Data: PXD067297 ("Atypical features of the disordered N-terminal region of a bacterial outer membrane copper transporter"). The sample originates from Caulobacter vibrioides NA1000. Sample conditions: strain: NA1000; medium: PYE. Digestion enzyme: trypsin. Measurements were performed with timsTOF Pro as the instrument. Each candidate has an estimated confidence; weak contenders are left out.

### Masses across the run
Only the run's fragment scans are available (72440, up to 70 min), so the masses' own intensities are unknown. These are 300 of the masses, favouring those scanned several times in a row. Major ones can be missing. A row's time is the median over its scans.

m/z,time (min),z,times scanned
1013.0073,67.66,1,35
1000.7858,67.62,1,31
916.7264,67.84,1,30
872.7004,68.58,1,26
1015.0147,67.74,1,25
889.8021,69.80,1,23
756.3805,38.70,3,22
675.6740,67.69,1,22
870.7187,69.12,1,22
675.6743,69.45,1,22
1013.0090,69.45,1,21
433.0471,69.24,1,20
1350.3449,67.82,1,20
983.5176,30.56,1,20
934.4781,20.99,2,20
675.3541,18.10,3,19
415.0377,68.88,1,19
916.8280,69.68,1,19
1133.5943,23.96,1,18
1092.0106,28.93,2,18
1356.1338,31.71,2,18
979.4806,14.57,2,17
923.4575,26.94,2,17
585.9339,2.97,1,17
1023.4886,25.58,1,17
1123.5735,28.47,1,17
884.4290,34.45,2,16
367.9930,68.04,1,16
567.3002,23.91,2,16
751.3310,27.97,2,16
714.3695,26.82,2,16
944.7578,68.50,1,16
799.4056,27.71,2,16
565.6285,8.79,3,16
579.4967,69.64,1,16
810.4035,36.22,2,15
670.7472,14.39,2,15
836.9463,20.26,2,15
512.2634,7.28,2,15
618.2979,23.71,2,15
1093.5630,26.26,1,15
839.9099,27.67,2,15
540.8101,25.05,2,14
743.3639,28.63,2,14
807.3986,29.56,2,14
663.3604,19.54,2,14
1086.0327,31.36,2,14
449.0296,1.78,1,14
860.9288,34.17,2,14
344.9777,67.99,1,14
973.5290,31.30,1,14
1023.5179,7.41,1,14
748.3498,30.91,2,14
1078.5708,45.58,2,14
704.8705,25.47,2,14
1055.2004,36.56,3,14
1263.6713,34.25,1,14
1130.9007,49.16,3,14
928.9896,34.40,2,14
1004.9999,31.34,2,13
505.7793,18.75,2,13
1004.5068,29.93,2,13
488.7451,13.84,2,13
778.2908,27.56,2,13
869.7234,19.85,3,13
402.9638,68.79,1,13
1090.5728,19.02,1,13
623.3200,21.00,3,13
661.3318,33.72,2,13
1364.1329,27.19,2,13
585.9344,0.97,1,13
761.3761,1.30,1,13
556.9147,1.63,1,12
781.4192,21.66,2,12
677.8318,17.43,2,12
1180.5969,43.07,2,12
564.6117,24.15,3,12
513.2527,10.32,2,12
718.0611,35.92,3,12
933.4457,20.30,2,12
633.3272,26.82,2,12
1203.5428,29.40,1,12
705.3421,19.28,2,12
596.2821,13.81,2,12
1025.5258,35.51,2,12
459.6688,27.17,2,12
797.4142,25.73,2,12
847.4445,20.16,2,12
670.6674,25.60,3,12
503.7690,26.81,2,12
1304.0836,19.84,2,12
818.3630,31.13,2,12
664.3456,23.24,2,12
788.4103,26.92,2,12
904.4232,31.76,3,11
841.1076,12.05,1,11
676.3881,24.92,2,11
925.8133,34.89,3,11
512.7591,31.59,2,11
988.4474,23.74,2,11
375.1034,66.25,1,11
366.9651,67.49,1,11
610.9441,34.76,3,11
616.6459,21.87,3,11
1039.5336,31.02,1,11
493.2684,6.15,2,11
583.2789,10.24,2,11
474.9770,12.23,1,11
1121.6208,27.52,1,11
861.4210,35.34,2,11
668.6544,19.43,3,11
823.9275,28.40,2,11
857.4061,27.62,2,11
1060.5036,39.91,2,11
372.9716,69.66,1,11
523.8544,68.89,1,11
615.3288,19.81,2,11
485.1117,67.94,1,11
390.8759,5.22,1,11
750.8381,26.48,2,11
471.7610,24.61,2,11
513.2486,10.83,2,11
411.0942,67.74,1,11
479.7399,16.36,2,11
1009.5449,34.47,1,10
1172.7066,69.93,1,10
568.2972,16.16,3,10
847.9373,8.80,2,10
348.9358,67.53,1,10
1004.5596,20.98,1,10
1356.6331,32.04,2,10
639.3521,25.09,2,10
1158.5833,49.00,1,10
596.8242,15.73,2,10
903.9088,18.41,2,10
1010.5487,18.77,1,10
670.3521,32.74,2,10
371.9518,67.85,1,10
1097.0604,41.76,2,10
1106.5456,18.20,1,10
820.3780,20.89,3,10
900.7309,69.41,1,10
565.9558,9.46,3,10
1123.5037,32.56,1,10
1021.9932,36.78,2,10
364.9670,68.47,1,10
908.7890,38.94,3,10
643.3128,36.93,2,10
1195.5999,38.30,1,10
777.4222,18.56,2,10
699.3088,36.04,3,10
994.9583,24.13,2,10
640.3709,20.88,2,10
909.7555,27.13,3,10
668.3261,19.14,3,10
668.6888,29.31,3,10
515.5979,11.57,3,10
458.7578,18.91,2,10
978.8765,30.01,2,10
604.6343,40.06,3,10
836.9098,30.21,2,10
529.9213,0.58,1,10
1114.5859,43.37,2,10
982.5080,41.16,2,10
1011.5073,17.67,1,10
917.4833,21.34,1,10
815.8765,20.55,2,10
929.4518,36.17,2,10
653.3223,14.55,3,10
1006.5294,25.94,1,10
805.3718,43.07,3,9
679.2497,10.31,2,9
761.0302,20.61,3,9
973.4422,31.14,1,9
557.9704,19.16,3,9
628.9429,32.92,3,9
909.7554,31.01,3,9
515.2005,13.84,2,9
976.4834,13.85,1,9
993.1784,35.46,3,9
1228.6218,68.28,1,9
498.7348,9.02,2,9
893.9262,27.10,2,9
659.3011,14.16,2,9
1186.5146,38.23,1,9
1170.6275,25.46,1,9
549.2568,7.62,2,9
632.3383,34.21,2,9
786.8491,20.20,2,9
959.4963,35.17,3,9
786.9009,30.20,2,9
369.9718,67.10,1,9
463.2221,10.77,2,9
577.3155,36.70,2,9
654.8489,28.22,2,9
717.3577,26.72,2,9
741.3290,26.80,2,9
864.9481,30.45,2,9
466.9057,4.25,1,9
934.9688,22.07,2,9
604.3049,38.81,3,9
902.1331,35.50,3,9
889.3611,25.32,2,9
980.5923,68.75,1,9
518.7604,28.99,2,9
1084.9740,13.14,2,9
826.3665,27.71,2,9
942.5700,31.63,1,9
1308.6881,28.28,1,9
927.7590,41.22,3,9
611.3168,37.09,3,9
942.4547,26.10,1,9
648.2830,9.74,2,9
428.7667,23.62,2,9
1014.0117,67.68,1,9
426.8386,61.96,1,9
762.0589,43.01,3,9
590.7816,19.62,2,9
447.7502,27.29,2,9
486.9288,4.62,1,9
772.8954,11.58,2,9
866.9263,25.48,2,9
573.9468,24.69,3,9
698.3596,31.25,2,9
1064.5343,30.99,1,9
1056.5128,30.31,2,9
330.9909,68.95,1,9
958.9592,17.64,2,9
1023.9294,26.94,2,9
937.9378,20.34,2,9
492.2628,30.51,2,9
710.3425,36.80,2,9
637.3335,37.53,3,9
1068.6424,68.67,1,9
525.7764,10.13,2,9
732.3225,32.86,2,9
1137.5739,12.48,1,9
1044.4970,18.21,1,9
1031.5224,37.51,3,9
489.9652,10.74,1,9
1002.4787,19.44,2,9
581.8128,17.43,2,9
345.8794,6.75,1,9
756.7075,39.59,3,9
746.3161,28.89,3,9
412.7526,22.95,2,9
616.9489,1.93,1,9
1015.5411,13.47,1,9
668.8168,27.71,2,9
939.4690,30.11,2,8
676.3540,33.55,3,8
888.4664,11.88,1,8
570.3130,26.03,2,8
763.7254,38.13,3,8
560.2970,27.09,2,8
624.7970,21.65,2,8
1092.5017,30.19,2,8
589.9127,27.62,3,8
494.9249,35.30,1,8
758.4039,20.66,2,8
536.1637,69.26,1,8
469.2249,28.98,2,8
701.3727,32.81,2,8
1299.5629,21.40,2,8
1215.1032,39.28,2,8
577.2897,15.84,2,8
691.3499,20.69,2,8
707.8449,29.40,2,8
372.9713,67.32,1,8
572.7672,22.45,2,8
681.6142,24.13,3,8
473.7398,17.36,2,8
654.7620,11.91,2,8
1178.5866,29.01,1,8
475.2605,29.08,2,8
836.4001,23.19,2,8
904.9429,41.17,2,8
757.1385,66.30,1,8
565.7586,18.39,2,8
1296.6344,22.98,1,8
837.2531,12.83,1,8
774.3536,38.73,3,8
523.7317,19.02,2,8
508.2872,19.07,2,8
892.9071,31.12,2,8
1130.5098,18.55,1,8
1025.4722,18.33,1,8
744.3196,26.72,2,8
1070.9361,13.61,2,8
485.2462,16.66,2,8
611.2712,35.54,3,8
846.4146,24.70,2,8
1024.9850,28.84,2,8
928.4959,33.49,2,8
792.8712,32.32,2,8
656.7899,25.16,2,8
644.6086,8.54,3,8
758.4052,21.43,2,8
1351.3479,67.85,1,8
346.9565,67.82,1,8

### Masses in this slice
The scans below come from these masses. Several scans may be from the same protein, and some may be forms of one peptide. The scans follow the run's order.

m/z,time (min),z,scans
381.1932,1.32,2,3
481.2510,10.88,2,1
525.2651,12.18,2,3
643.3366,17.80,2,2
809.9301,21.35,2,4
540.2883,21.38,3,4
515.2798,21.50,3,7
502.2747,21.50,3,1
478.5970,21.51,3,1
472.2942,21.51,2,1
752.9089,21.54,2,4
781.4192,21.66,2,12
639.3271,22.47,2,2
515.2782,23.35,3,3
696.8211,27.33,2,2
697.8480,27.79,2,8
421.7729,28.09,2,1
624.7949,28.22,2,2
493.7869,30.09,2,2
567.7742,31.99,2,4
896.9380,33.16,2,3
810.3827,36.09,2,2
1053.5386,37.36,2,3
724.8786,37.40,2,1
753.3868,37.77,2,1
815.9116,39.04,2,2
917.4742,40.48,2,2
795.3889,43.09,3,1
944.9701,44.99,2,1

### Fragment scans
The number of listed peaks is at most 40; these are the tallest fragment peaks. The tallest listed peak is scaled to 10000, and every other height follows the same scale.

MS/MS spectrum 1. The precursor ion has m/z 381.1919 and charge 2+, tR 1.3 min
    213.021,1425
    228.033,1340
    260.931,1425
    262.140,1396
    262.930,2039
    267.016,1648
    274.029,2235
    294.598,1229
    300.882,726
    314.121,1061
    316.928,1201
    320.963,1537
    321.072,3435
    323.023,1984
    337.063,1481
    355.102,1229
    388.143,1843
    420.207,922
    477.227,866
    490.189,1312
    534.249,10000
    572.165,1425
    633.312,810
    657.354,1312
Top hit: GAVGGASDK
Confidence: 0.99
Protein: Vitamin B12 receptor (CCNA_01826, A0A0H3C7I0)
Identified fragments:
mz,ion
262.14,y2
420.21,y4
477.23,y5
534.25,y6
633.31,y7

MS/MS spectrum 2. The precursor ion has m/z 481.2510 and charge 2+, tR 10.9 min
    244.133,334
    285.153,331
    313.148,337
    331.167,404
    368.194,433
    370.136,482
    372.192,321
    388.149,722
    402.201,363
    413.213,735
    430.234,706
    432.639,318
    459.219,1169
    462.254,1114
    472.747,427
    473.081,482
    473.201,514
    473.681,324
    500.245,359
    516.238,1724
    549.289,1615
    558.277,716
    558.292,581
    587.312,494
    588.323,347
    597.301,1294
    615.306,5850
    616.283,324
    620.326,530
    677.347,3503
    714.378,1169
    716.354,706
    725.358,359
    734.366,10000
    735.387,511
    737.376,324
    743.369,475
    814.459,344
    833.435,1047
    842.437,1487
Compared with scan 1, this peptide measures about 200.12 Da heavier. Moved by the same mass: that scan's y2 to 462.25 (y4 here), y4 to 620.33 (y6 here), y5 to 677.35 (y7 here), y6 to 734.37 (y8 here), y7 to 833.44 (y9 here).
Top hit: GAVGGASDKVT
Confidence: 0.99
Protein: Vitamin B12 receptor (CCNA_01826, A0A0H3C7I0)
Identified fragments:
mz,ion
285.15,b4
372.19,b9++
402.20,internal ASDK
413.21,b6
462.25,y4
500.25,b7
549.29,y5
620.33,y6
677.35,y7
716.35,y8-H2O
725.36,b9-H2O
734.37,y8
743.37,b9
833.44,y9
842.44,b10

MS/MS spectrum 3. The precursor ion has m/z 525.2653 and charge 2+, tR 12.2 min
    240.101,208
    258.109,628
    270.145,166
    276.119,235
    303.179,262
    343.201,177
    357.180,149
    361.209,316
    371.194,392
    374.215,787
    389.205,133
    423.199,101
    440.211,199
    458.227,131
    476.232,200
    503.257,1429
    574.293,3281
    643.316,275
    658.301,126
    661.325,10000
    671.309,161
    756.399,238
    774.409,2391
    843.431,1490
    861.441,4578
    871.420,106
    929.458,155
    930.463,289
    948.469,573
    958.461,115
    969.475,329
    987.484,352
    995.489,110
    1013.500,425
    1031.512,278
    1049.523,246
Top hit: TSSLSAEAGAR
Confidence: 0.99
Protein: Vitamin B12 receptor (CCNA_01826, A0A0H3C7I0)
Identified fragments:
mz,ion
258.11,b3-H2O
276.12,b3
303.18,y3
361.21,a4
371.19,b4-H2O
374.22,y4
389.21,b4
458.23,b5-H2O
476.23,b5
503.26,y5
574.29,y6
643.32,y7-H2O
658.30,b7-H2O
661.33,y7
756.40,y8-H2O
774.41,y8
843.43,y9-H2O
861.44,y9
930.46,y10-H2O
948.47,y10
1049.52,precursor

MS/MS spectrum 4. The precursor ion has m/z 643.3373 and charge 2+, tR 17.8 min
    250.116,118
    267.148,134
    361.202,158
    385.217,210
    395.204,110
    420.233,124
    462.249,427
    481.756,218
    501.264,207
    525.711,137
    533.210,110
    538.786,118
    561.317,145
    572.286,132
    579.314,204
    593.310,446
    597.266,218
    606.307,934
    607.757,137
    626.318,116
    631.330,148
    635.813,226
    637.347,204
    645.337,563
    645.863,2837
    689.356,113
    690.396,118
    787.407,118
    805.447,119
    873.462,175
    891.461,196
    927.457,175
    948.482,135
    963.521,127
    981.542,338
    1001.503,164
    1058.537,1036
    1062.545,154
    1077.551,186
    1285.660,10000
Top hit: no confident match

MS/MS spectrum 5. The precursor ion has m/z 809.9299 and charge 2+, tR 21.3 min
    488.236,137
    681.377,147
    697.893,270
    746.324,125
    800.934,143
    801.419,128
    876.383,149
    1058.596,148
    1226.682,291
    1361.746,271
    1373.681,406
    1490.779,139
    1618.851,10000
Top hit: GAESH[Carbamidomethyl]HTVVLIDGVK
Confidence: 0.20
Alternative assignments: GAESHH[Carbamidomethyl]TVVLIDGVK 0.20
Protein: Vitamin B12 receptor (CCNA_01826, A0A0H3C7I0), if the peptide is right
Identified fragments for the leading candidate:
mz,ion
488.24,b9++
681.38,y12++
800.93,precursor-H2O++
801.42,precursor-NH3++
876.38,b8
1361.75,y12
1373.68,b13
1490.78,y13
1618.85,precursor

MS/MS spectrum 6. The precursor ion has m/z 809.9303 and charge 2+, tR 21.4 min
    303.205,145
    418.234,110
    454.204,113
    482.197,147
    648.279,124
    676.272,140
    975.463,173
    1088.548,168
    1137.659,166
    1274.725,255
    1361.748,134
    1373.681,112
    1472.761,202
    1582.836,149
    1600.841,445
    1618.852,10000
Top hit: GAESHH[Carbamidomethyl]TVVLIDGVK
Confidence: 0.40
Protein: Vitamin B12 receptor (CCNA_01826, A0A0H3C7I0), if the peptide is right
Identified fragments:
mz,ion
303.21,y3
418.23,y4
454.20,a5
482.20,b5
676.27,b6
975.46,b9
1088.55,b10
1137.66,y10
1274.73,y11
1361.75,y12
1373.68,b13
1472.76,b14
1618.85,precursor

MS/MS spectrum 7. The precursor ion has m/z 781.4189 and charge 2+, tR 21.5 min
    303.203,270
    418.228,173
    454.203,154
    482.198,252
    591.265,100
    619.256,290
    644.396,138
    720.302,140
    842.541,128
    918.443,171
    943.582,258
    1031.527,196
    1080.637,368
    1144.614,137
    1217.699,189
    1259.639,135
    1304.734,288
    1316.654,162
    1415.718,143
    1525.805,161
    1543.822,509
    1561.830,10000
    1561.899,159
Top hit: GAESHHTVVLIDGVK
Confidence: 0.99
Protein: Vitamin B12 receptor (CCNA_01826, A0A0H3C7I0)
Identified fragments:
mz,ion
303.20,y3
418.23,y4
454.20,a5
482.20,b5
591.27,a6
619.26,b6
644.40,y6
720.30,b7
842.54,y8
918.44,b9
943.58,y9
1031.53,b10
1080.64,y10
1144.61,b11
1217.70,y11
1259.64,b12
1304.73,y12
1316.65,b13
1415.72,b14
1561.83,precursor

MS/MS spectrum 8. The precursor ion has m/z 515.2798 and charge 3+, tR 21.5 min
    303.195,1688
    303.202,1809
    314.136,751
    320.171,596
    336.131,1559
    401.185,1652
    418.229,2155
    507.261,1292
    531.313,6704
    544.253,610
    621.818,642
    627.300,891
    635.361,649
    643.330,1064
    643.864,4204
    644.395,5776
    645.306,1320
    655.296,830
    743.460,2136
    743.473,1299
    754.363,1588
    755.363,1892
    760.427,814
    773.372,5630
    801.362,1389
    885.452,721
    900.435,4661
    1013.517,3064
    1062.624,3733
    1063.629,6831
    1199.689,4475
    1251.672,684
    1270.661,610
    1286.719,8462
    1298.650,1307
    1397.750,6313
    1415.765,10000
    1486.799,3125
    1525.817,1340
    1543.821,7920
Relative to scan 7, the neutral mass is about 18.01 Da lighter. Shared peaks include scan 7's y3, y4 and y6. Shifted by that mass: scan 7's b9 to 900.44, b10 to 1013.52, b13 to 1298.65, y10 to 1062.62, y11 to 1199.69.
Top hit: GAESHHT[Dehydrated]VVLIDGVK
Confidence: 0.75
Alternative assignments: GAES[Dehydrated]HHTVVLIDGVK 0.10
Protein: Vitamin B12 receptor (CCNA_01826, A0A0H3C7I0)
Identified fragments for the leading candidate:
mz,ion
303.20,y3
320.17,internal HT[Dehydrated]V
401.19,b8++
418.23,y4
507.26,b10++
531.31,y5
643.86,y12++
644.40,y6
773.37,a8
801.36,b8
900.44,b9
1013.52,b10
1062.62,y10
1199.69,y11
1270.66,a13
1286.72,y12
1298.65,b13
1397.75,y13-H2O
1415.77,y13
1486.80,y14
1543.82,precursor

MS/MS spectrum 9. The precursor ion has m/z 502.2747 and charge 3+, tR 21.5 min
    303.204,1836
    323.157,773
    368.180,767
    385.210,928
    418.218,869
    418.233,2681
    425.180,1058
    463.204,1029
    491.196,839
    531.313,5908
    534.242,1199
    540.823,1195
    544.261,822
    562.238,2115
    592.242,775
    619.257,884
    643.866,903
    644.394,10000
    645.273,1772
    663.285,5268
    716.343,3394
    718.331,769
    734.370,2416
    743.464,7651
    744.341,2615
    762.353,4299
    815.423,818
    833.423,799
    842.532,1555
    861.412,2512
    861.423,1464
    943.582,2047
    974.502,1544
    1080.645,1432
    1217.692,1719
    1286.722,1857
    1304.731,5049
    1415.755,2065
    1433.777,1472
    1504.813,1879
Relative to scan 7, this peptide measures about 57.02 Da lighter. Shared peaks include that scan's y3, y4, y6, y8, y9, y10, y11 and y12. Shifted by that mass: scan 7's b5 to 425.18 (b4 here), b6 to 562.24 (b5 here), b7 to 663.29 (b6 here), b9 to 861.42 (b8 here), b10 to 974.50 (b9 here).
Top hit: AESHHTVVLIDGVK
Confidence: 0.99
Protein: Vitamin B12 receptor (CCNA_01826, A0A0H3C7I0)
Identified fragments:
mz,ion
303.20,y3
385.21,internal IDGV
418.23,y4
425.18,b4
463.20,internal SHHT
491.20,internal ESHH
531.31,y5
534.24,a5
540.82,y10++
562.24,b5
643.87,y12-H2O++
644.39,y6
645.27,b6-H2O
663.29,b6
743.46,y7
744.34,b7-H2O
762.35,b7
833.42,a8
842.53,y8
861.42,b8
943.58,y9
974.50,b9
1080.65,y10
1217.69,y11
1286.72,y12-H2O
1304.73,y12
1415.76,y13-H2O
1433.78,y13
1504.81,precursor

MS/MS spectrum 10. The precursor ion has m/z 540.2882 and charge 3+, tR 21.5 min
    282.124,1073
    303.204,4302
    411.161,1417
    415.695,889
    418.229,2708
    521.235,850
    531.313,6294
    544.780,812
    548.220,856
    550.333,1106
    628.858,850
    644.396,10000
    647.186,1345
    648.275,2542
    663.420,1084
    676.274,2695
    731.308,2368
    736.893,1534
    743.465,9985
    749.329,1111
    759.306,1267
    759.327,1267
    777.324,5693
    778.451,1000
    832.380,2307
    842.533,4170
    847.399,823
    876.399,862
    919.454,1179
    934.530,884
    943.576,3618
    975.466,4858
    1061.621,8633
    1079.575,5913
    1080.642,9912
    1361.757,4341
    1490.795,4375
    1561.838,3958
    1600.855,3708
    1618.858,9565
Relative to scan 7, the neutral mass is about 57.02 Da heavier. The peaks in common include scan 7's y3, y4, y6, y8, y9 and y10. Moved by the same mass: that scan's b6 to 676.27, b7 to 777.32, b9 to 975.47, y12 to 1361.76.
Top hit: GAESH[Carbamidomethyl]HTVVLIDGVK
Confidence: 0.60
Alternative assignments: GAE[Carbamidomethyl]SHHTVVLIDGVK 0.05; GAESHH[Carbamidomethyl]TVVLIDGVK 0.05
Protein: Vitamin B12 receptor (CCNA_01826, A0A0H3C7I0), if the peptide is right
Identified fragments for the leading candidate:
mz,ion
303.20,y3
411.16,internal ESH[Carbamidomethyl]
418.23,y4
531.31,y5
544.78,b10++
548.22,internal ESH[Carbamidomethyl]H
628.86,y11-H2O++
644.40,y6
676.27,b6
736.89,y13-H2O++
743.47,y7
749.33,a7
759.33,b7-H2O
777.32,b7
842.53,y8
876.40,b8
943.58,y9
975.47,b9
1080.64,y10
1361.76,y12
1490.80,y13
1561.84,y14
1618.86,precursor

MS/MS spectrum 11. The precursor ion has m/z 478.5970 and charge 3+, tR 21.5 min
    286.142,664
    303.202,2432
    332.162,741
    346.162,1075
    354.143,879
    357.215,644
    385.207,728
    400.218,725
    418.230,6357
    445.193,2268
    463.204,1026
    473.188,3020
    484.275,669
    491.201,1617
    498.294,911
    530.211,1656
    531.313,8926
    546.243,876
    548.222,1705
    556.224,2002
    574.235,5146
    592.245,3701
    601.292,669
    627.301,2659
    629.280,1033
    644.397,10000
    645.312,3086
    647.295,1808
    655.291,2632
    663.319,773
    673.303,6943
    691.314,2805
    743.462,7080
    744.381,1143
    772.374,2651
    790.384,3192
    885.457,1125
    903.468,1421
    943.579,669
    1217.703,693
Relative to scan 9, the neutral mass is about 71.03 Da lighter. The peaks in common include that scan's y3, y4, y5, y6, y7, y9 and y11. Shifted by that mass: that scan's b4 to 354.14 (b3 here), b5 to 491.20 (b4 here), b6 to 592.25 (b5 here), b7 to 691.31 (b6 here), b8 to 790.38 (b7 here).
Top hit: ESHHTVVLIDGVK
Confidence: 0.99
Protein: Vitamin B12 receptor (CCNA_01826, A0A0H3C7I0)
Identified fragments:
mz,ion
286.14,internal IDG
303.20,y3
346.16,b6++
354.14,b3
385.21,internal IDGV
400.22,y4-H2O
418.23,y4
463.20,a4
473.19,b4-H2O
491.20,b4
531.31,y5
574.24,b5-H2O
592.25,b5
644.40,y6
663.32,a6
673.30,b6-H2O
691.31,b6
743.46,y7
772.37,b7-H2O
790.38,b7
885.46,b8-H2O
903.47,b8
943.58,y9
1217.70,y11

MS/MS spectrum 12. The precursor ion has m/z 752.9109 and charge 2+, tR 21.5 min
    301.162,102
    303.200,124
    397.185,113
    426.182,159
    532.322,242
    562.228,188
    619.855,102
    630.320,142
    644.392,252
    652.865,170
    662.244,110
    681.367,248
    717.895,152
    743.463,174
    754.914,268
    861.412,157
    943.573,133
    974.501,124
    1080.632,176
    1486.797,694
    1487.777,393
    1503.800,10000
Same neutral mass as scan 9, in a different charge state and at about the same time. Recurring here: that scan's b5, b8, b9, y3, y6, y7, y9 and y10.
Top hit: AESHHTVVLIDGVK
Confidence: 0.90
Protein: Vitamin B12 receptor (CCNA_01826, A0A0H3C7I0)
Identified fragments:
mz,ion
303.20,y3
562.23,b5
630.32,b12++
644.39,y6
652.87,y12++
743.46,y7
861.41,b8
943.57,y9
974.50,b9
1080.63,y10

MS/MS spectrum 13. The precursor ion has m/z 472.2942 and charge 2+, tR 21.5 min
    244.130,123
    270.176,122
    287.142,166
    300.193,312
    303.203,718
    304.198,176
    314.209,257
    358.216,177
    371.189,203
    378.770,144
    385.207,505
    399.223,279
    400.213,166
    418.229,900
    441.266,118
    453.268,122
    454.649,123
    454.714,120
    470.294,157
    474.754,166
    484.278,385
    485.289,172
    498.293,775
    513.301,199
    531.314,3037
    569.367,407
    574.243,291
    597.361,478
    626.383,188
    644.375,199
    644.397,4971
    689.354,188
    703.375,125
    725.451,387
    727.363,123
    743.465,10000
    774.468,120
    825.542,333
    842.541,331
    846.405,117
Relative to scan 11, the neutral mass is about 490.20 Da lighter. Recurring here: scan 11's y3, y4, y5, y6 and y7. Moved by the same mass: that scan's b7 to 300.19 (b3 here).
Top hit: TVVLIDGVK
Confidence: 0.99
Protein: Vitamin B12 receptor (CCNA_01826, A0A0H3C7I0)
Identified fragments:
mz,ion
300.19,b3
303.20,y3
385.21,internal IDGV
399.22,internal LIDG
400.21,y4-H2O
418.23,y4
513.30,y5-H2O
531.31,y5
626.38,y6-H2O
644.40,y6
725.45,y7-H2O
743.47,y7
842.54,y8

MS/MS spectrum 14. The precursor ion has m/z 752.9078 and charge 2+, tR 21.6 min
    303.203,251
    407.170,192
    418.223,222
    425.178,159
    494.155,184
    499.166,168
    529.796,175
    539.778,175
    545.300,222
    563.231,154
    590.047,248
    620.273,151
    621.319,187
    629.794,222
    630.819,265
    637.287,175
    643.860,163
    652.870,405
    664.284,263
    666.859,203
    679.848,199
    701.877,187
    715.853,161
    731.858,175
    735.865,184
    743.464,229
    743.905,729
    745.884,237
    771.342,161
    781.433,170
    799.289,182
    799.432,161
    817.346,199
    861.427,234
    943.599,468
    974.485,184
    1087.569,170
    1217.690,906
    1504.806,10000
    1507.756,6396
The same neutral mass as scan 9, in a different charge state and at about the same time. The peaks in common include that scan's b4, b8, y3, y4, y7, y9 and y11.
Top hit: AESHHTVVLIDGVK
Confidence: 0.99
Protein: Vitamin B12 receptor (CCNA_01826, A0A0H3C7I0)
Identified fragments:
mz,ion
303.20,y3
407.17,b4-H2O
418.22,y4
425.18,b4
621.32,b12-H2O++
643.86,y12-H2O++
652.87,y12++
679.85,b13++
743.46,y7
743.91,precursor-H2O++
861.43,b8
943.60,y9
1087.57,b10
1217.69,y11
1504.81,precursor

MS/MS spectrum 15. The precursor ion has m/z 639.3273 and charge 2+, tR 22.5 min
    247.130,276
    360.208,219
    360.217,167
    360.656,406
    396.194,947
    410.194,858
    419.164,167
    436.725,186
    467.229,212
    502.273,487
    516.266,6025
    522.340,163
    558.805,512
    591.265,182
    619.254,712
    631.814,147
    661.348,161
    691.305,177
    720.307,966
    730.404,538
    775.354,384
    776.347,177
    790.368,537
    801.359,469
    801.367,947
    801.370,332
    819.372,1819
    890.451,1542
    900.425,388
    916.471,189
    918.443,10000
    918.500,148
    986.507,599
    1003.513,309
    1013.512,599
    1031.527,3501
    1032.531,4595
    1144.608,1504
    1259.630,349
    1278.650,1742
Against scan 7, the neutral mass is about 284.18 Da lighter. Recurring here: that scan's b6, b7, b9, b10 and b11. Moved by the same mass: that scan's y6 to 360.22 (y3 here).
Top hit: GAESHHTVVLID
Confidence: 0.99
Protein: Vitamin B12 receptor (CCNA_01826, A0A0H3C7I0)
Identified fragments:
mz,ion
247.13,y2
360.22,y3
360.66,b7++
410.19,b8++
516.27,b10++
591.27,a6
619.25,b6
720.31,b7
801.37,b8-H2O
819.37,b8
890.45,a9
900.43,b9-H2O
918.44,b9
1013.51,b10-H2O
1031.53,b10
1144.61,b11

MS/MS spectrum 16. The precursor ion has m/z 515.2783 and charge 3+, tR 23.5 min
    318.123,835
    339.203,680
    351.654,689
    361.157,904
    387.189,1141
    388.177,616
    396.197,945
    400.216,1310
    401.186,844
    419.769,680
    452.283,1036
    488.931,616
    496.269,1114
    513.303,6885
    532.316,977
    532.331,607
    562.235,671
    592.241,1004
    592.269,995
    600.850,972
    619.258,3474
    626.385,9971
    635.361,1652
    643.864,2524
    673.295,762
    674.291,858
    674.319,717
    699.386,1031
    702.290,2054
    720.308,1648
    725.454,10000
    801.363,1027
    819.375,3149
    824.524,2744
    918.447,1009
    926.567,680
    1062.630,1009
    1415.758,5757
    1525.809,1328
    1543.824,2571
Against scan 7, the neutral mass is about 18.01 Da lighter. Shared peaks include scan 7's b6, b7 and b9. Moved by the same mass: that scan's y4 to 400.22, y6 to 626.39, y8 to 824.52, y10 to 1062.63.
Top hit: GAESHHTVVLID[Dehydrated]GVK
Confidence: 0.85
Protein: Vitamin B12 receptor (CCNA_01826, A0A0H3C7I0)
Identified fragments:
mz,ion
351.65,b7-H2O++
400.22,y4
401.19,b8-H2O++
496.27,y14+++
513.30,y5
619.26,b6
626.39,y6
643.86,y12++
699.39,y13-H2O++
702.29,b7-H2O
720.31,b7
725.45,y7
801.36,b8-H2O
819.38,b8
824.52,y8
918.45,b9
1062.63,y10
1415.76,y13
1543.82,precursor

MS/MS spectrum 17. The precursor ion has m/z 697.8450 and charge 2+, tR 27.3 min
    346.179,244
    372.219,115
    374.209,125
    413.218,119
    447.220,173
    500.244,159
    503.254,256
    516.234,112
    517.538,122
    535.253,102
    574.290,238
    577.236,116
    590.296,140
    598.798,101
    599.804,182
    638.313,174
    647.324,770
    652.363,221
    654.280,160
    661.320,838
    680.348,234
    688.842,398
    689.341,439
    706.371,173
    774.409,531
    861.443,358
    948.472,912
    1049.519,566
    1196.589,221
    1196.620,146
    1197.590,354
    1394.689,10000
Relative to scan 3, this peptide measures about 345.16 Da heavier. Shared peaks include scan 3's y4, y5, y6, y7, y8, y9 and y10.
Top hit: TPFTSSLSAEAGAR
Confidence: 0.99
Protein: Vitamin B12 receptor (CCNA_01826, A0A0H3C7I0)
Identified fragments:
mz,ion
346.18,b3
374.21,y4
447.22,b4
503.25,y5
574.29,y6
598.80,y12++
638.31,y13-H2O++
647.32,y13++
661.32,y7
688.84,precursor-H2O++
689.34,precursor-NH3++
774.41,y8
861.44,y9
948.47,y10
1049.52,y11
1196.59,y12
1394.69,precursor

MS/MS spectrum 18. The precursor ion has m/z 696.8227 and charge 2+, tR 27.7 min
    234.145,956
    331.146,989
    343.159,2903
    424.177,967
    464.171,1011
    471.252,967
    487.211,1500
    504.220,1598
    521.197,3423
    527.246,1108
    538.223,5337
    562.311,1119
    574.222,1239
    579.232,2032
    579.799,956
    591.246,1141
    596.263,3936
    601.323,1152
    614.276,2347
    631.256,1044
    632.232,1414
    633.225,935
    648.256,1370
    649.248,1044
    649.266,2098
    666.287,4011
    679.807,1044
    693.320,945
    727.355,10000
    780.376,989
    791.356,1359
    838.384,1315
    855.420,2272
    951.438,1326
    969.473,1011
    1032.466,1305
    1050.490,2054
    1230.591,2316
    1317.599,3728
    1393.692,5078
Top hit: LNDPSSIQGGFNSG
Confidence: 0.99
Protein: Vitamin B12 receptor (CCNA_01826, A0A0H3C7I0)
Identified fragments:
mz,ion
343.16,b3
424.18,y4
464.17,y5-NH3
521.20,y6-NH3
527.25,b5
538.22,y6
596.26,b6-H2O
614.28,b6
649.27,y7-NH3
666.29,y7
727.36,b7
838.38,b8-NH3
855.42,b8
951.44,b10-H2O
969.47,b10
1032.47,y11-H2O
1050.49,y11
1230.59,b12
1317.60,b13

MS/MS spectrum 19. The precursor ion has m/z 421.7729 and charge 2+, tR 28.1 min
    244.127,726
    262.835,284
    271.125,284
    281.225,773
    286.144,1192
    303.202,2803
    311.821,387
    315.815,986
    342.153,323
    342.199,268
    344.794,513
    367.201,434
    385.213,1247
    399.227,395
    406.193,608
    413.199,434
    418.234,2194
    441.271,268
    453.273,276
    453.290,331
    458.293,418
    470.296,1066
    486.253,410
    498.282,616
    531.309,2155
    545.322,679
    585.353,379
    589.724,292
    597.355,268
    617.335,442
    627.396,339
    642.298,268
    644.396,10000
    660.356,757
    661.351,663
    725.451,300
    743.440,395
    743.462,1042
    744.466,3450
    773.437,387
Compared with scan 13, the neutral mass is about 101.04 Da lighter. Shared peaks include scan 13's y3, y4, y5, y6 and y7.
Top hit: VVLIDGVK
Confidence: 0.99
Protein: Vitamin B12 receptor (CCNA_01826, A0A0H3C7I0)
Identified fragments:
mz,ion
303.20,y3
342.20,internal LID
418.23,y4
441.27,internal VLID
531.31,y5
597.36,b6
644.40,y6
725.45,y7-H2O
743.46,y7

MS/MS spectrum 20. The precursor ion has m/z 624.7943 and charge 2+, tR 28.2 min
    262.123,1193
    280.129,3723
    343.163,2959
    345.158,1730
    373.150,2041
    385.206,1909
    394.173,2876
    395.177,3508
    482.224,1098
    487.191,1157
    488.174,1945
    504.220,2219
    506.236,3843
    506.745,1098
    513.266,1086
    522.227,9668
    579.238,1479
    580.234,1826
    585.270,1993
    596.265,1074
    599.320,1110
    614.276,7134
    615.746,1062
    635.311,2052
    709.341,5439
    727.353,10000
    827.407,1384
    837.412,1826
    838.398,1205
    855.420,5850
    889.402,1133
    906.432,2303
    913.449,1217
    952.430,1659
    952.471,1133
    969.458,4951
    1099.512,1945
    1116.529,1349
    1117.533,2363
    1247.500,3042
Compared with scan 18, the neutral mass is about 144.06 Da lighter. Shared peaks include scan 18's b3, b6, b7, b8 and b10. Moved by the same mass: scan 18's y4 to 280.13 (y2 here), y6 to 394.17 (y4 here), y7 to 522.23 (y5 here), y11 to 906.43 (y9 here).
Top hit: LNDPSSIQGGFN
Confidence: 0.99
Protein: Vitamin B12 receptor (CCNA_01826, A0A0H3C7I0)
Identified fragments:
mz,ion
280.13,y2
343.16,b3
385.21,internal PSSI
394.17,y4
513.27,internal PSSIQ
522.23,y5
596.27,b6-H2O
614.28,b6
635.31,y6
709.34,b7-H2O
727.35,b7
837.41,b8-H2O
838.40,b8-NH3
855.42,b8
889.40,y9-NH3
906.43,y9
952.43,b10-NH3
969.46,b10
1099.51,b11-NH3
1116.53,b11

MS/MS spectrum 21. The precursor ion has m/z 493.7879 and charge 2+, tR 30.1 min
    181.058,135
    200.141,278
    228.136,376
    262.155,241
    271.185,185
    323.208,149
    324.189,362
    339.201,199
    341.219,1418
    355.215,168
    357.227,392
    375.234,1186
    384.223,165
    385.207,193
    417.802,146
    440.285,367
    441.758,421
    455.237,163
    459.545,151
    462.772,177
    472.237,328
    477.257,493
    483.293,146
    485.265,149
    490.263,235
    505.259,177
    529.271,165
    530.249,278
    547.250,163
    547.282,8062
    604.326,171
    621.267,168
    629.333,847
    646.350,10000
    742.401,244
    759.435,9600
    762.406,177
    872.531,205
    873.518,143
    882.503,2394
Top hit: NLLVGDISR
Confidence: 0.99
Protein: Vitamin B12 receptor (CCNA_01826, A0A0H3C7I0)
Identified fragments:
mz,ion
200.14,a2
228.14,b2
262.16,y2
323.21,b3-H2O
324.19,b3-NH3
341.22,b3
357.23,y3-H2O
375.23,y3
385.21,internal LVGD
440.29,b4
485.27,precursor-NH3++
490.26,y4
529.27,y5-H2O
530.25,y5-NH3
547.28,y5
629.33,y6-NH3
646.35,y6
742.40,y7-NH3
759.44,y7
872.53,y8

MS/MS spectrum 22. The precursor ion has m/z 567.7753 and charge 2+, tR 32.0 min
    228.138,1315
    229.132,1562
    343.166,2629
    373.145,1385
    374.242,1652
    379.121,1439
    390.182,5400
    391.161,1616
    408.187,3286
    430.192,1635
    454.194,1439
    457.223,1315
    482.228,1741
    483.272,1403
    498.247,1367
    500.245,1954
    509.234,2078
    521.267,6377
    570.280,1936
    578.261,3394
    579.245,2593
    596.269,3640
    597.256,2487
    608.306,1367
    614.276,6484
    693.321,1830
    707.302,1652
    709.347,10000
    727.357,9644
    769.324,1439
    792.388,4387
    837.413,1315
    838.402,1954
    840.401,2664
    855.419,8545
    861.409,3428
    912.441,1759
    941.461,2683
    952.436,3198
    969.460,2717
Relative to scan 20, this peptide measures about 114.04 Da lighter. Shared peaks include scan 20's b3, b6, b7, b8 and b10. Moved by the same mass: that scan's y5 to 408.19 (y4 here), y6 to 521.27 (y5 here), y9 to 792.39 (y8 here).
Top hit: LNDPSSIQGGF
Confidence: 0.99
Protein: Vitamin B12 receptor (CCNA_01826, A0A0H3C7I0)
Identified fragments:
mz,ion
228.14,b2
343.17,b3
391.16,y4-NH3
408.19,y4
509.23,b5-H2O
521.27,y5
596.27,b6-H2O
597.26,b6-NH3
608.31,y6
614.28,b6
709.35,b7-H2O
727.36,b7
792.39,y8
837.41,b8-H2O
838.40,b8-NH3
855.42,b8
912.44,b9
952.44,b10-NH3
969.46,b10

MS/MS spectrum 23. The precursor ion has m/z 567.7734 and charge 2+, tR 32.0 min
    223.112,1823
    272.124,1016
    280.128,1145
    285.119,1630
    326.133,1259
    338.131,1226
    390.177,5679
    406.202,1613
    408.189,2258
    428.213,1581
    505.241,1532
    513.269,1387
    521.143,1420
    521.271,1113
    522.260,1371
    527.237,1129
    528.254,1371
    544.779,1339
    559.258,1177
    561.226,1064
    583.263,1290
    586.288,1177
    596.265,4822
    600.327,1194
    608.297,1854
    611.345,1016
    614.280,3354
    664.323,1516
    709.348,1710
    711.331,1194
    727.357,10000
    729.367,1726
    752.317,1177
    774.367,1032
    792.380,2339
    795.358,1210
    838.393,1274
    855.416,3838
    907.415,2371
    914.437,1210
The same precursor as scan 22 and at about the same time. Recurring here: that scan's b6, b7, b8, y4, y5, y6 and y8.
Top hit: LNDPSSIQGGF
Confidence: 0.99
Protein: Vitamin B12 receptor (CCNA_01826, A0A0H3C7I0)
Identified fragments:
mz,ion
223.11,y2
272.12,internal PSS
280.13,y3
326.13,b3-NH3
390.18,y4-H2O
408.19,y4
513.27,internal PSSIQ
521.27,y5
527.24,b5
559.26,precursor-NH3++
596.27,b6-H2O
608.30,y6
614.28,b6
709.35,b7-H2O
727.36,b7
774.37,y8-H2O
792.38,y8
838.39,b8-NH3
855.42,b8
907.42,y9

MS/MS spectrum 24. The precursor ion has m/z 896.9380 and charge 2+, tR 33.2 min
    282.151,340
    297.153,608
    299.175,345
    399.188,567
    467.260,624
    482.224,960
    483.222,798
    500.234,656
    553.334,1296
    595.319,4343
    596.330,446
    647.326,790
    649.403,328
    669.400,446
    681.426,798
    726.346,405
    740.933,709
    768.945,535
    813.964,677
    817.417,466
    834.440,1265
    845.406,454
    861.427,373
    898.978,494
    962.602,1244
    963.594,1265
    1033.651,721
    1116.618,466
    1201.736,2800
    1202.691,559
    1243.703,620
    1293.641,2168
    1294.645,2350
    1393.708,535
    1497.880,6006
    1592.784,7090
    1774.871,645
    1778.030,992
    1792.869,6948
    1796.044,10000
Top hit: AEPTTPFTSSLSAEAGAR
Confidence: 0.85
Protein: Vitamin B12 receptor (CCNA_01826, A0A0H3C7I0)
Identified fragments:
mz,ion
399.19,b4
482.22,b5-H2O
500.23,b5
647.33,y13++
726.35,b7-H2O
845.41,b8
1293.64,y13
1294.65,y13 13C
1592.78,y16
1792.87,precursor

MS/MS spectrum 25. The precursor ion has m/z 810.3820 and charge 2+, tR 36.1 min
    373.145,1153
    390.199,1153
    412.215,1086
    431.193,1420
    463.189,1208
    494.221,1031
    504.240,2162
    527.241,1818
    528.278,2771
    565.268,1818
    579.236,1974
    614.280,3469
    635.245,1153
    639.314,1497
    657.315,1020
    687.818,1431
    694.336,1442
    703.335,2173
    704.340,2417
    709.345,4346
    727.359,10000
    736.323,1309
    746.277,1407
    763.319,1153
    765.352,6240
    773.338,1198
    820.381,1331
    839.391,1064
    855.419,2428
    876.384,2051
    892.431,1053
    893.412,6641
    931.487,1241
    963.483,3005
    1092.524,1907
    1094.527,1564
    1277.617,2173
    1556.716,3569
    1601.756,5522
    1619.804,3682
Relative to scan 18, the neutral mass is about 227.12 Da heavier. The peaks in common include that scan's b5, b6, b7 and b8. Shifted by that mass: that scan's y6 to 765.35 (y8 here), y7 to 893.41 (y9 here), y11 to 1277.62 (y13 here).
Top hit: LNDPSSIQGGFNSGNL
Confidence: 0.90
Protein: Vitamin B12 receptor (CCNA_01826, A0A0H3C7I0)
Identified fragments:
mz,ion
373.15,internal NSGN
390.20,y4
504.24,y5
527.24,b5
614.28,b6
709.35,b7-H2O
727.36,b7
765.35,y8
855.42,b8
876.38,y9-NH3
893.41,y9
1277.62,y13

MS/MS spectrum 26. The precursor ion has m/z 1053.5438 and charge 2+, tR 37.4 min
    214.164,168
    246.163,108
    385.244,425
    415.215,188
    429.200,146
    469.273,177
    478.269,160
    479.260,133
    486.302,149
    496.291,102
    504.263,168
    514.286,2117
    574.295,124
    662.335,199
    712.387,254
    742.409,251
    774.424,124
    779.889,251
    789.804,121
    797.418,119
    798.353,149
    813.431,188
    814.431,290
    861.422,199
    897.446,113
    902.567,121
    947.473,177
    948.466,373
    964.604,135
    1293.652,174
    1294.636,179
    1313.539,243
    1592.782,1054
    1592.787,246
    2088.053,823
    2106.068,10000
Compared with scan 24, this peptide measures about 313.21 Da heavier. The peaks in common include scan 24's y13 and y16. Shifted by that mass: scan 24's b4 to 712.39 (b7 here), b5 to 813.43 (b8 here).
Top hit: IVTAEPTTPFTSSLSAEAGAR
Confidence: 0.90
Protein: Vitamin B12 receptor (CCNA_01826, A0A0H3C7I0)
Identified fragments:
mz,ion
385.24,b4
429.20,internal EPTT
514.29,b5
574.30,y6
712.39,b7
813.43,b8
861.42,y17++
947.47,y19++
948.47,y10
1293.65,y13
1592.79,y16
2106.07,precursor

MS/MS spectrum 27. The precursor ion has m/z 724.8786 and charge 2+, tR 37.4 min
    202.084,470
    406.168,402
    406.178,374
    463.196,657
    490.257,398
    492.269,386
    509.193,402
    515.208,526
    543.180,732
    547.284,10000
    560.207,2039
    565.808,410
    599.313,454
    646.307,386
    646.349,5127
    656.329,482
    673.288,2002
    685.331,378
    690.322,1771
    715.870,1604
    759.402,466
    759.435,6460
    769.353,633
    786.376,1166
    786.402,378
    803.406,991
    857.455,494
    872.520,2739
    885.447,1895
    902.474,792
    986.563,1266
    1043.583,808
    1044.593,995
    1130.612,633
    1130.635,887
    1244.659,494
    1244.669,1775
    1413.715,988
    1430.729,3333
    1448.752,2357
Compared with scan 21, this peptide measures about 462.18 Da heavier. Recurring here: that scan's y4, y5, y6, y7 and y8. Shifted by that mass: scan 21's b2 to 690.32 (b7 here), b3 to 803.41 (b8 here), b4 to 902.47 (b9 here).
Top hit: GFNSGNLLVGDISR
Confidence: 0.99
Protein: Vitamin B12 receptor (CCNA_01826, A0A0H3C7I0)
Identified fragments:
mz,ion
202.08,internal NS
406.17,b4
463.20,b5
490.26,y4
547.28,y5
560.21,b6-NH3
565.81,y11++
646.35,y6
673.29,b7-NH3
690.32,b7
715.87,precursor-H2O++
759.44,y7
786.38,b8-NH3
803.41,b8
872.52,y8
885.45,b9-NH3
902.47,b9
986.56,y9
1043.58,y10
1044.59,y10 13C
1130.61,y11
1244.66,y12
1448.75,precursor

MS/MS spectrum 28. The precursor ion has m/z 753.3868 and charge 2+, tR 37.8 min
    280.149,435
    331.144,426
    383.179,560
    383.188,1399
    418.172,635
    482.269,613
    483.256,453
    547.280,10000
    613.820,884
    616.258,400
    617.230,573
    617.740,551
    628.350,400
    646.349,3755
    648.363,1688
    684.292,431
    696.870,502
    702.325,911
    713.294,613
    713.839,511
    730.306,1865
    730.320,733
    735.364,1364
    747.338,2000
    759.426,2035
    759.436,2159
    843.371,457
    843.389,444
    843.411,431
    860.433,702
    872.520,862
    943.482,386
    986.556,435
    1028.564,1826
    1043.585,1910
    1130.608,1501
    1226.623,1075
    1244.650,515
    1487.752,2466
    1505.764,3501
Compared with scan 27, the neutral mass is about 57.02 Da heavier. The peaks in common include scan 27's y5, y6, y7, y8, y9, y10 and y11. Shifted by that mass: that scan's b7 to 747.34 (b8 here), b8 to 860.43 (b9 here).
Top hit: GGFNSGNLLVGDISR
Confidence: 0.99
Protein: Vitamin B12 receptor (CCNA_01826, A0A0H3C7I0)
Identified fragments:
mz,ion
547.28,y5
613.82,y12-H2O++
616.26,b7-H2O
617.23,b7-NH3
628.35,y6-H2O
646.35,y6
730.32,b8-NH3
747.34,b8
759.44,y7
843.39,b9-NH3
860.43,b9
872.52,y8
986.56,y9
1043.59,y10
1130.61,y11
1226.62,b13-H2O
1505.76,precursor

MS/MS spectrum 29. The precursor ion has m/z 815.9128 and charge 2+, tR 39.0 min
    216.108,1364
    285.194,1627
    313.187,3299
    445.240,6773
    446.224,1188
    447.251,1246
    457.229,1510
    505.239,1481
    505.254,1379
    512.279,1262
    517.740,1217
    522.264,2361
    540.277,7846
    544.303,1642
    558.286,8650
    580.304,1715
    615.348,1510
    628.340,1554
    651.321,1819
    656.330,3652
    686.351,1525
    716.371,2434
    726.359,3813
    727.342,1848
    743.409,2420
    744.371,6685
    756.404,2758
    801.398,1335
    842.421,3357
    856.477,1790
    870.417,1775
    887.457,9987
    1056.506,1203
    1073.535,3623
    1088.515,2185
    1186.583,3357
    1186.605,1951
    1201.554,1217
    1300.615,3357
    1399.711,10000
Top hit: GAQSTLWGSQAVGGVVN
Confidence: 0.99
Protein: Vitamin B12 receptor (CCNA_01826, A0A0H3C7I0)
Identified fragments:
mz,ion
313.19,y3-H2O
445.24,y5
540.28,b6-H2O
544.30,y6
558.29,b6
615.35,y7
716.37,a7
726.36,b7-H2O
727.34,b7-NH3
743.41,y8
744.37,b7
801.40,b8
870.42,b9-H2O
887.46,y10
1056.51,y11-NH3
1073.54,y11
1186.58,b12
1186.61,y12
1300.62,b14
1399.71,b15

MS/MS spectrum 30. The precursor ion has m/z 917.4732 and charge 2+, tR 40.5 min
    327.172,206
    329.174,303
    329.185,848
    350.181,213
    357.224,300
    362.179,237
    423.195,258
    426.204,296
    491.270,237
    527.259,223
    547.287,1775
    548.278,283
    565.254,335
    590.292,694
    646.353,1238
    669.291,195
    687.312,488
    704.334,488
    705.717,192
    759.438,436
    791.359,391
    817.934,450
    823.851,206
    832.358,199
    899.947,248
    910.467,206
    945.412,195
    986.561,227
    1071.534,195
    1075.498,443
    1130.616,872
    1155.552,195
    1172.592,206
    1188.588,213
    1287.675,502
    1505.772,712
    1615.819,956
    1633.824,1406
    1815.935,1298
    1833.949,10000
Relative to scan 28, this peptide measures about 328.17 Da heavier. Shared peaks include that scan's y5, y6, y7, y9 and y11. Shifted by that mass: that scan's b8 to 1075.50 (b11 here), b9 to 1188.59 (b12 here).
Top hit: SIQGGFNSGNLLVGDISR
Confidence: 0.99
Protein: Vitamin B12 receptor (CCNA_01826, A0A0H3C7I0)
Identified fragments:
mz,ion
329.19,b3
357.22,y3-H2O
426.20,b5-NH3
547.29,y5
590.29,b6
646.35,y6
687.31,b7-NH3
704.33,b7
759.44,y7
791.36,b8
945.41,b10-NH3
986.56,y9
1075.50,b11
1130.62,y11
1188.59,b12
1287.68,b13
1505.77,y15
1615.82,y16-H2O
1633.82,y16
1833.95,precursor

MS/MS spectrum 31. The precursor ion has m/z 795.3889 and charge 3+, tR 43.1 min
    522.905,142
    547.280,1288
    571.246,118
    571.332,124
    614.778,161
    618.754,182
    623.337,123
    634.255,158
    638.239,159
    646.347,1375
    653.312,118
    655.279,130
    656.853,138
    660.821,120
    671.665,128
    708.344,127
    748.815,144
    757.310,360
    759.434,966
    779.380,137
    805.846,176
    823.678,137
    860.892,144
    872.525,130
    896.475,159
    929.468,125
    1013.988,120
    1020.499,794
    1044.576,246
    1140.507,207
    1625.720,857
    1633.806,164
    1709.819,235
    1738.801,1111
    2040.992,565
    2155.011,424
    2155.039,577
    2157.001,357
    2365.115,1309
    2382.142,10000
Top hit: LNDPSSIQGGFNSGNLLVGDISR plus an aluminium ion in place of three protons (+23.958 Da), site not determined
Confidence: 0.40
Protein: Vitamin B12 receptor (CCNA_01826, A0A0H3C7I0), if the peptide is right
Identified fragments:
mz,ion
547.28,y5
638.24,b6
646.35,y6
759.43,y7
872.53,y8
1140.51,b11
1625.72,b16
1633.81,y16
1738.80,b17
2157.00,y21

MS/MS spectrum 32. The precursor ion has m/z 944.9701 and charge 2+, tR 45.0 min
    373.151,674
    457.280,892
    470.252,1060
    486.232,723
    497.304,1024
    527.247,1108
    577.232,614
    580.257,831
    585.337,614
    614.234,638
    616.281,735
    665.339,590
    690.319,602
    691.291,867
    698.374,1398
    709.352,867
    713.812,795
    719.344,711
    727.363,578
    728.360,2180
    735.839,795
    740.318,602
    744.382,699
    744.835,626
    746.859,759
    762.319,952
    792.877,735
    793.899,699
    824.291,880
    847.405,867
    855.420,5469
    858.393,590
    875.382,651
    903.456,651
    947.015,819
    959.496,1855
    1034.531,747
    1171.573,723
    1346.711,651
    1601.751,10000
Against scan 25, this peptide measures about 269.18 Da heavier. Shared peaks include that scan's b5, b7 and b8. Moved by the same mass: scan 25's y8 to 1034.53 (y11 here).
Top hit: LNDPSSIQGGFNSGNLLVG
Confidence: 0.60
Protein: Vitamin B12 receptor (CCNA_01826, A0A0H3C7I0), if the peptide is right
Identified fragments:
mz,ion
527.25,b5
709.35,b7-H2O
727.36,b7
855.42,b8
903.46,y9-NH3
959.50,y10-H2O
1034.53,y11
1601.75,b16

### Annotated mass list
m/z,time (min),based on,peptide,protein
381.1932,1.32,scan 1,GAVGGASDK,Vitamin B12 receptor (A0A0H3C7I0)
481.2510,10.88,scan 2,GAVGGASDKVT,Vitamin B12 receptor (A0A0H3C7I0)
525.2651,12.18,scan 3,TSSLSAEAGAR,Vitamin B12 receptor (A0A0H3C7I0)
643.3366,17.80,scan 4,no label,-
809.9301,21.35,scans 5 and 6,GAESHH[Carbamidomethyl]TVVLIDGVK (only a guess),"Vitamin B12 receptor (A0A0H3C7I0), if the peptide is right"
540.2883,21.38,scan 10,GAESH[Carbamidomethyl]HTVVLIDGVK (uncertain),"Vitamin B12 receptor (A0A0H3C7I0), if the peptide is right"
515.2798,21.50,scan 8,GAESHHT[Dehydrated]VVLIDGVK (site uncertain),Vitamin B12 receptor (A0A0H3C7I0)
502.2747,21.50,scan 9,AESHHTVVLIDGVK,Vitamin B12 receptor (A0A0H3C7I0)
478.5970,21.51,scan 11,ESHHTVVLIDGVK,Vitamin B12 receptor (A0A0H3C7I0)
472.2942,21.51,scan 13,TVVLIDGVK,Vitamin B12 receptor (A0A0H3C7I0)
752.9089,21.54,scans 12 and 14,AESHHTVVLIDGVK,Vitamin B12 receptor (A0A0H3C7I0)
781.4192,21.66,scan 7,GAESHHTVVLIDGVK,Vitamin B12 receptor (A0A0H3C7I0)
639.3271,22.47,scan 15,GAESHHTVVLID,Vitamin B12 receptor (A0A0H3C7I0)
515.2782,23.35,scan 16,GAESHHTVVLID[Dehydrated]GVK,Vitamin B12 receptor (A0A0H3C7I0)
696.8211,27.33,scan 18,LNDPSSIQGGFNSG,Vitamin B12 receptor (A0A0H3C7I0)
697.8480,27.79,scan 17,TPFTSSLSAEAGAR,Vitamin B12 receptor (A0A0H3C7I0)
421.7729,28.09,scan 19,VVLIDGVK,Vitamin B12 receptor (A0A0H3C7I0)
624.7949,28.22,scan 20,LNDPSSIQGGFN,Vitamin B12 receptor (A0A0H3C7I0)
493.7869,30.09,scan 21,NLLVGDISR,Vitamin B12 receptor (A0A0H3C7I0)
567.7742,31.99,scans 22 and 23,LNDPSSIQGGF,Vitamin B12 receptor (A0A0H3C7I0)
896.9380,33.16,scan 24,AEPTTPFTSSLSAEAGAR,Vitamin B12 receptor (A0A0H3C7I0)
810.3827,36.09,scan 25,LNDPSSIQGGFNSGNL,Vitamin B12 receptor (A0A0H3C7I0)
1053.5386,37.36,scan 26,IVTAEPTTPFTSSLSAEAGAR,Vitamin B12 receptor (A0A0H3C7I0)
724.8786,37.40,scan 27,GFNSGNLLVGDISR,Vitamin B12 receptor (A0A0H3C7I0)
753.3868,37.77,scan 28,GGFNSGNLLVGDISR,Vitamin B12 receptor (A0A0H3C7I0)
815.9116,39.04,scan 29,GAQSTLWGSQAVGGVVN,Vitamin B12 receptor (A0A0H3C7I0)
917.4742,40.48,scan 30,SIQGGFNSGNLLVGDISR,Vitamin B12 receptor (A0A0H3C7I0)
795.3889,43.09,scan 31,"LNDPSSIQGGFNSGNLLVGDISR plus an aluminium ion in place of three protons (+23.958 Da), site not determined (only a guess)","Vitamin B12 receptor (A0A0H3C7I0), if the peptide is right"
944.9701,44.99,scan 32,LNDPSSIQGGFNSGNLLVG (uncertain),"Vitamin B12 receptor (A0A0H3C7I0), if the peptide is right"

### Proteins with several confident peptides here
- Scans 1, 2, 3, 7, 8, 9, 11, 12, 13, 14, 15, 16, 17, 18, 19, 20, 21, 22, 23, 24, 25, 26, 27, 28, 29 and 30: 21 peptides of Vitamin B12 receptor (CCNA_01826, A0A0H3C7I0). These scans cover residues 106-143, 149-186 and 193-203 of its 650 residues. Scans 5, 6, 10, 31 and 32 may belong here too.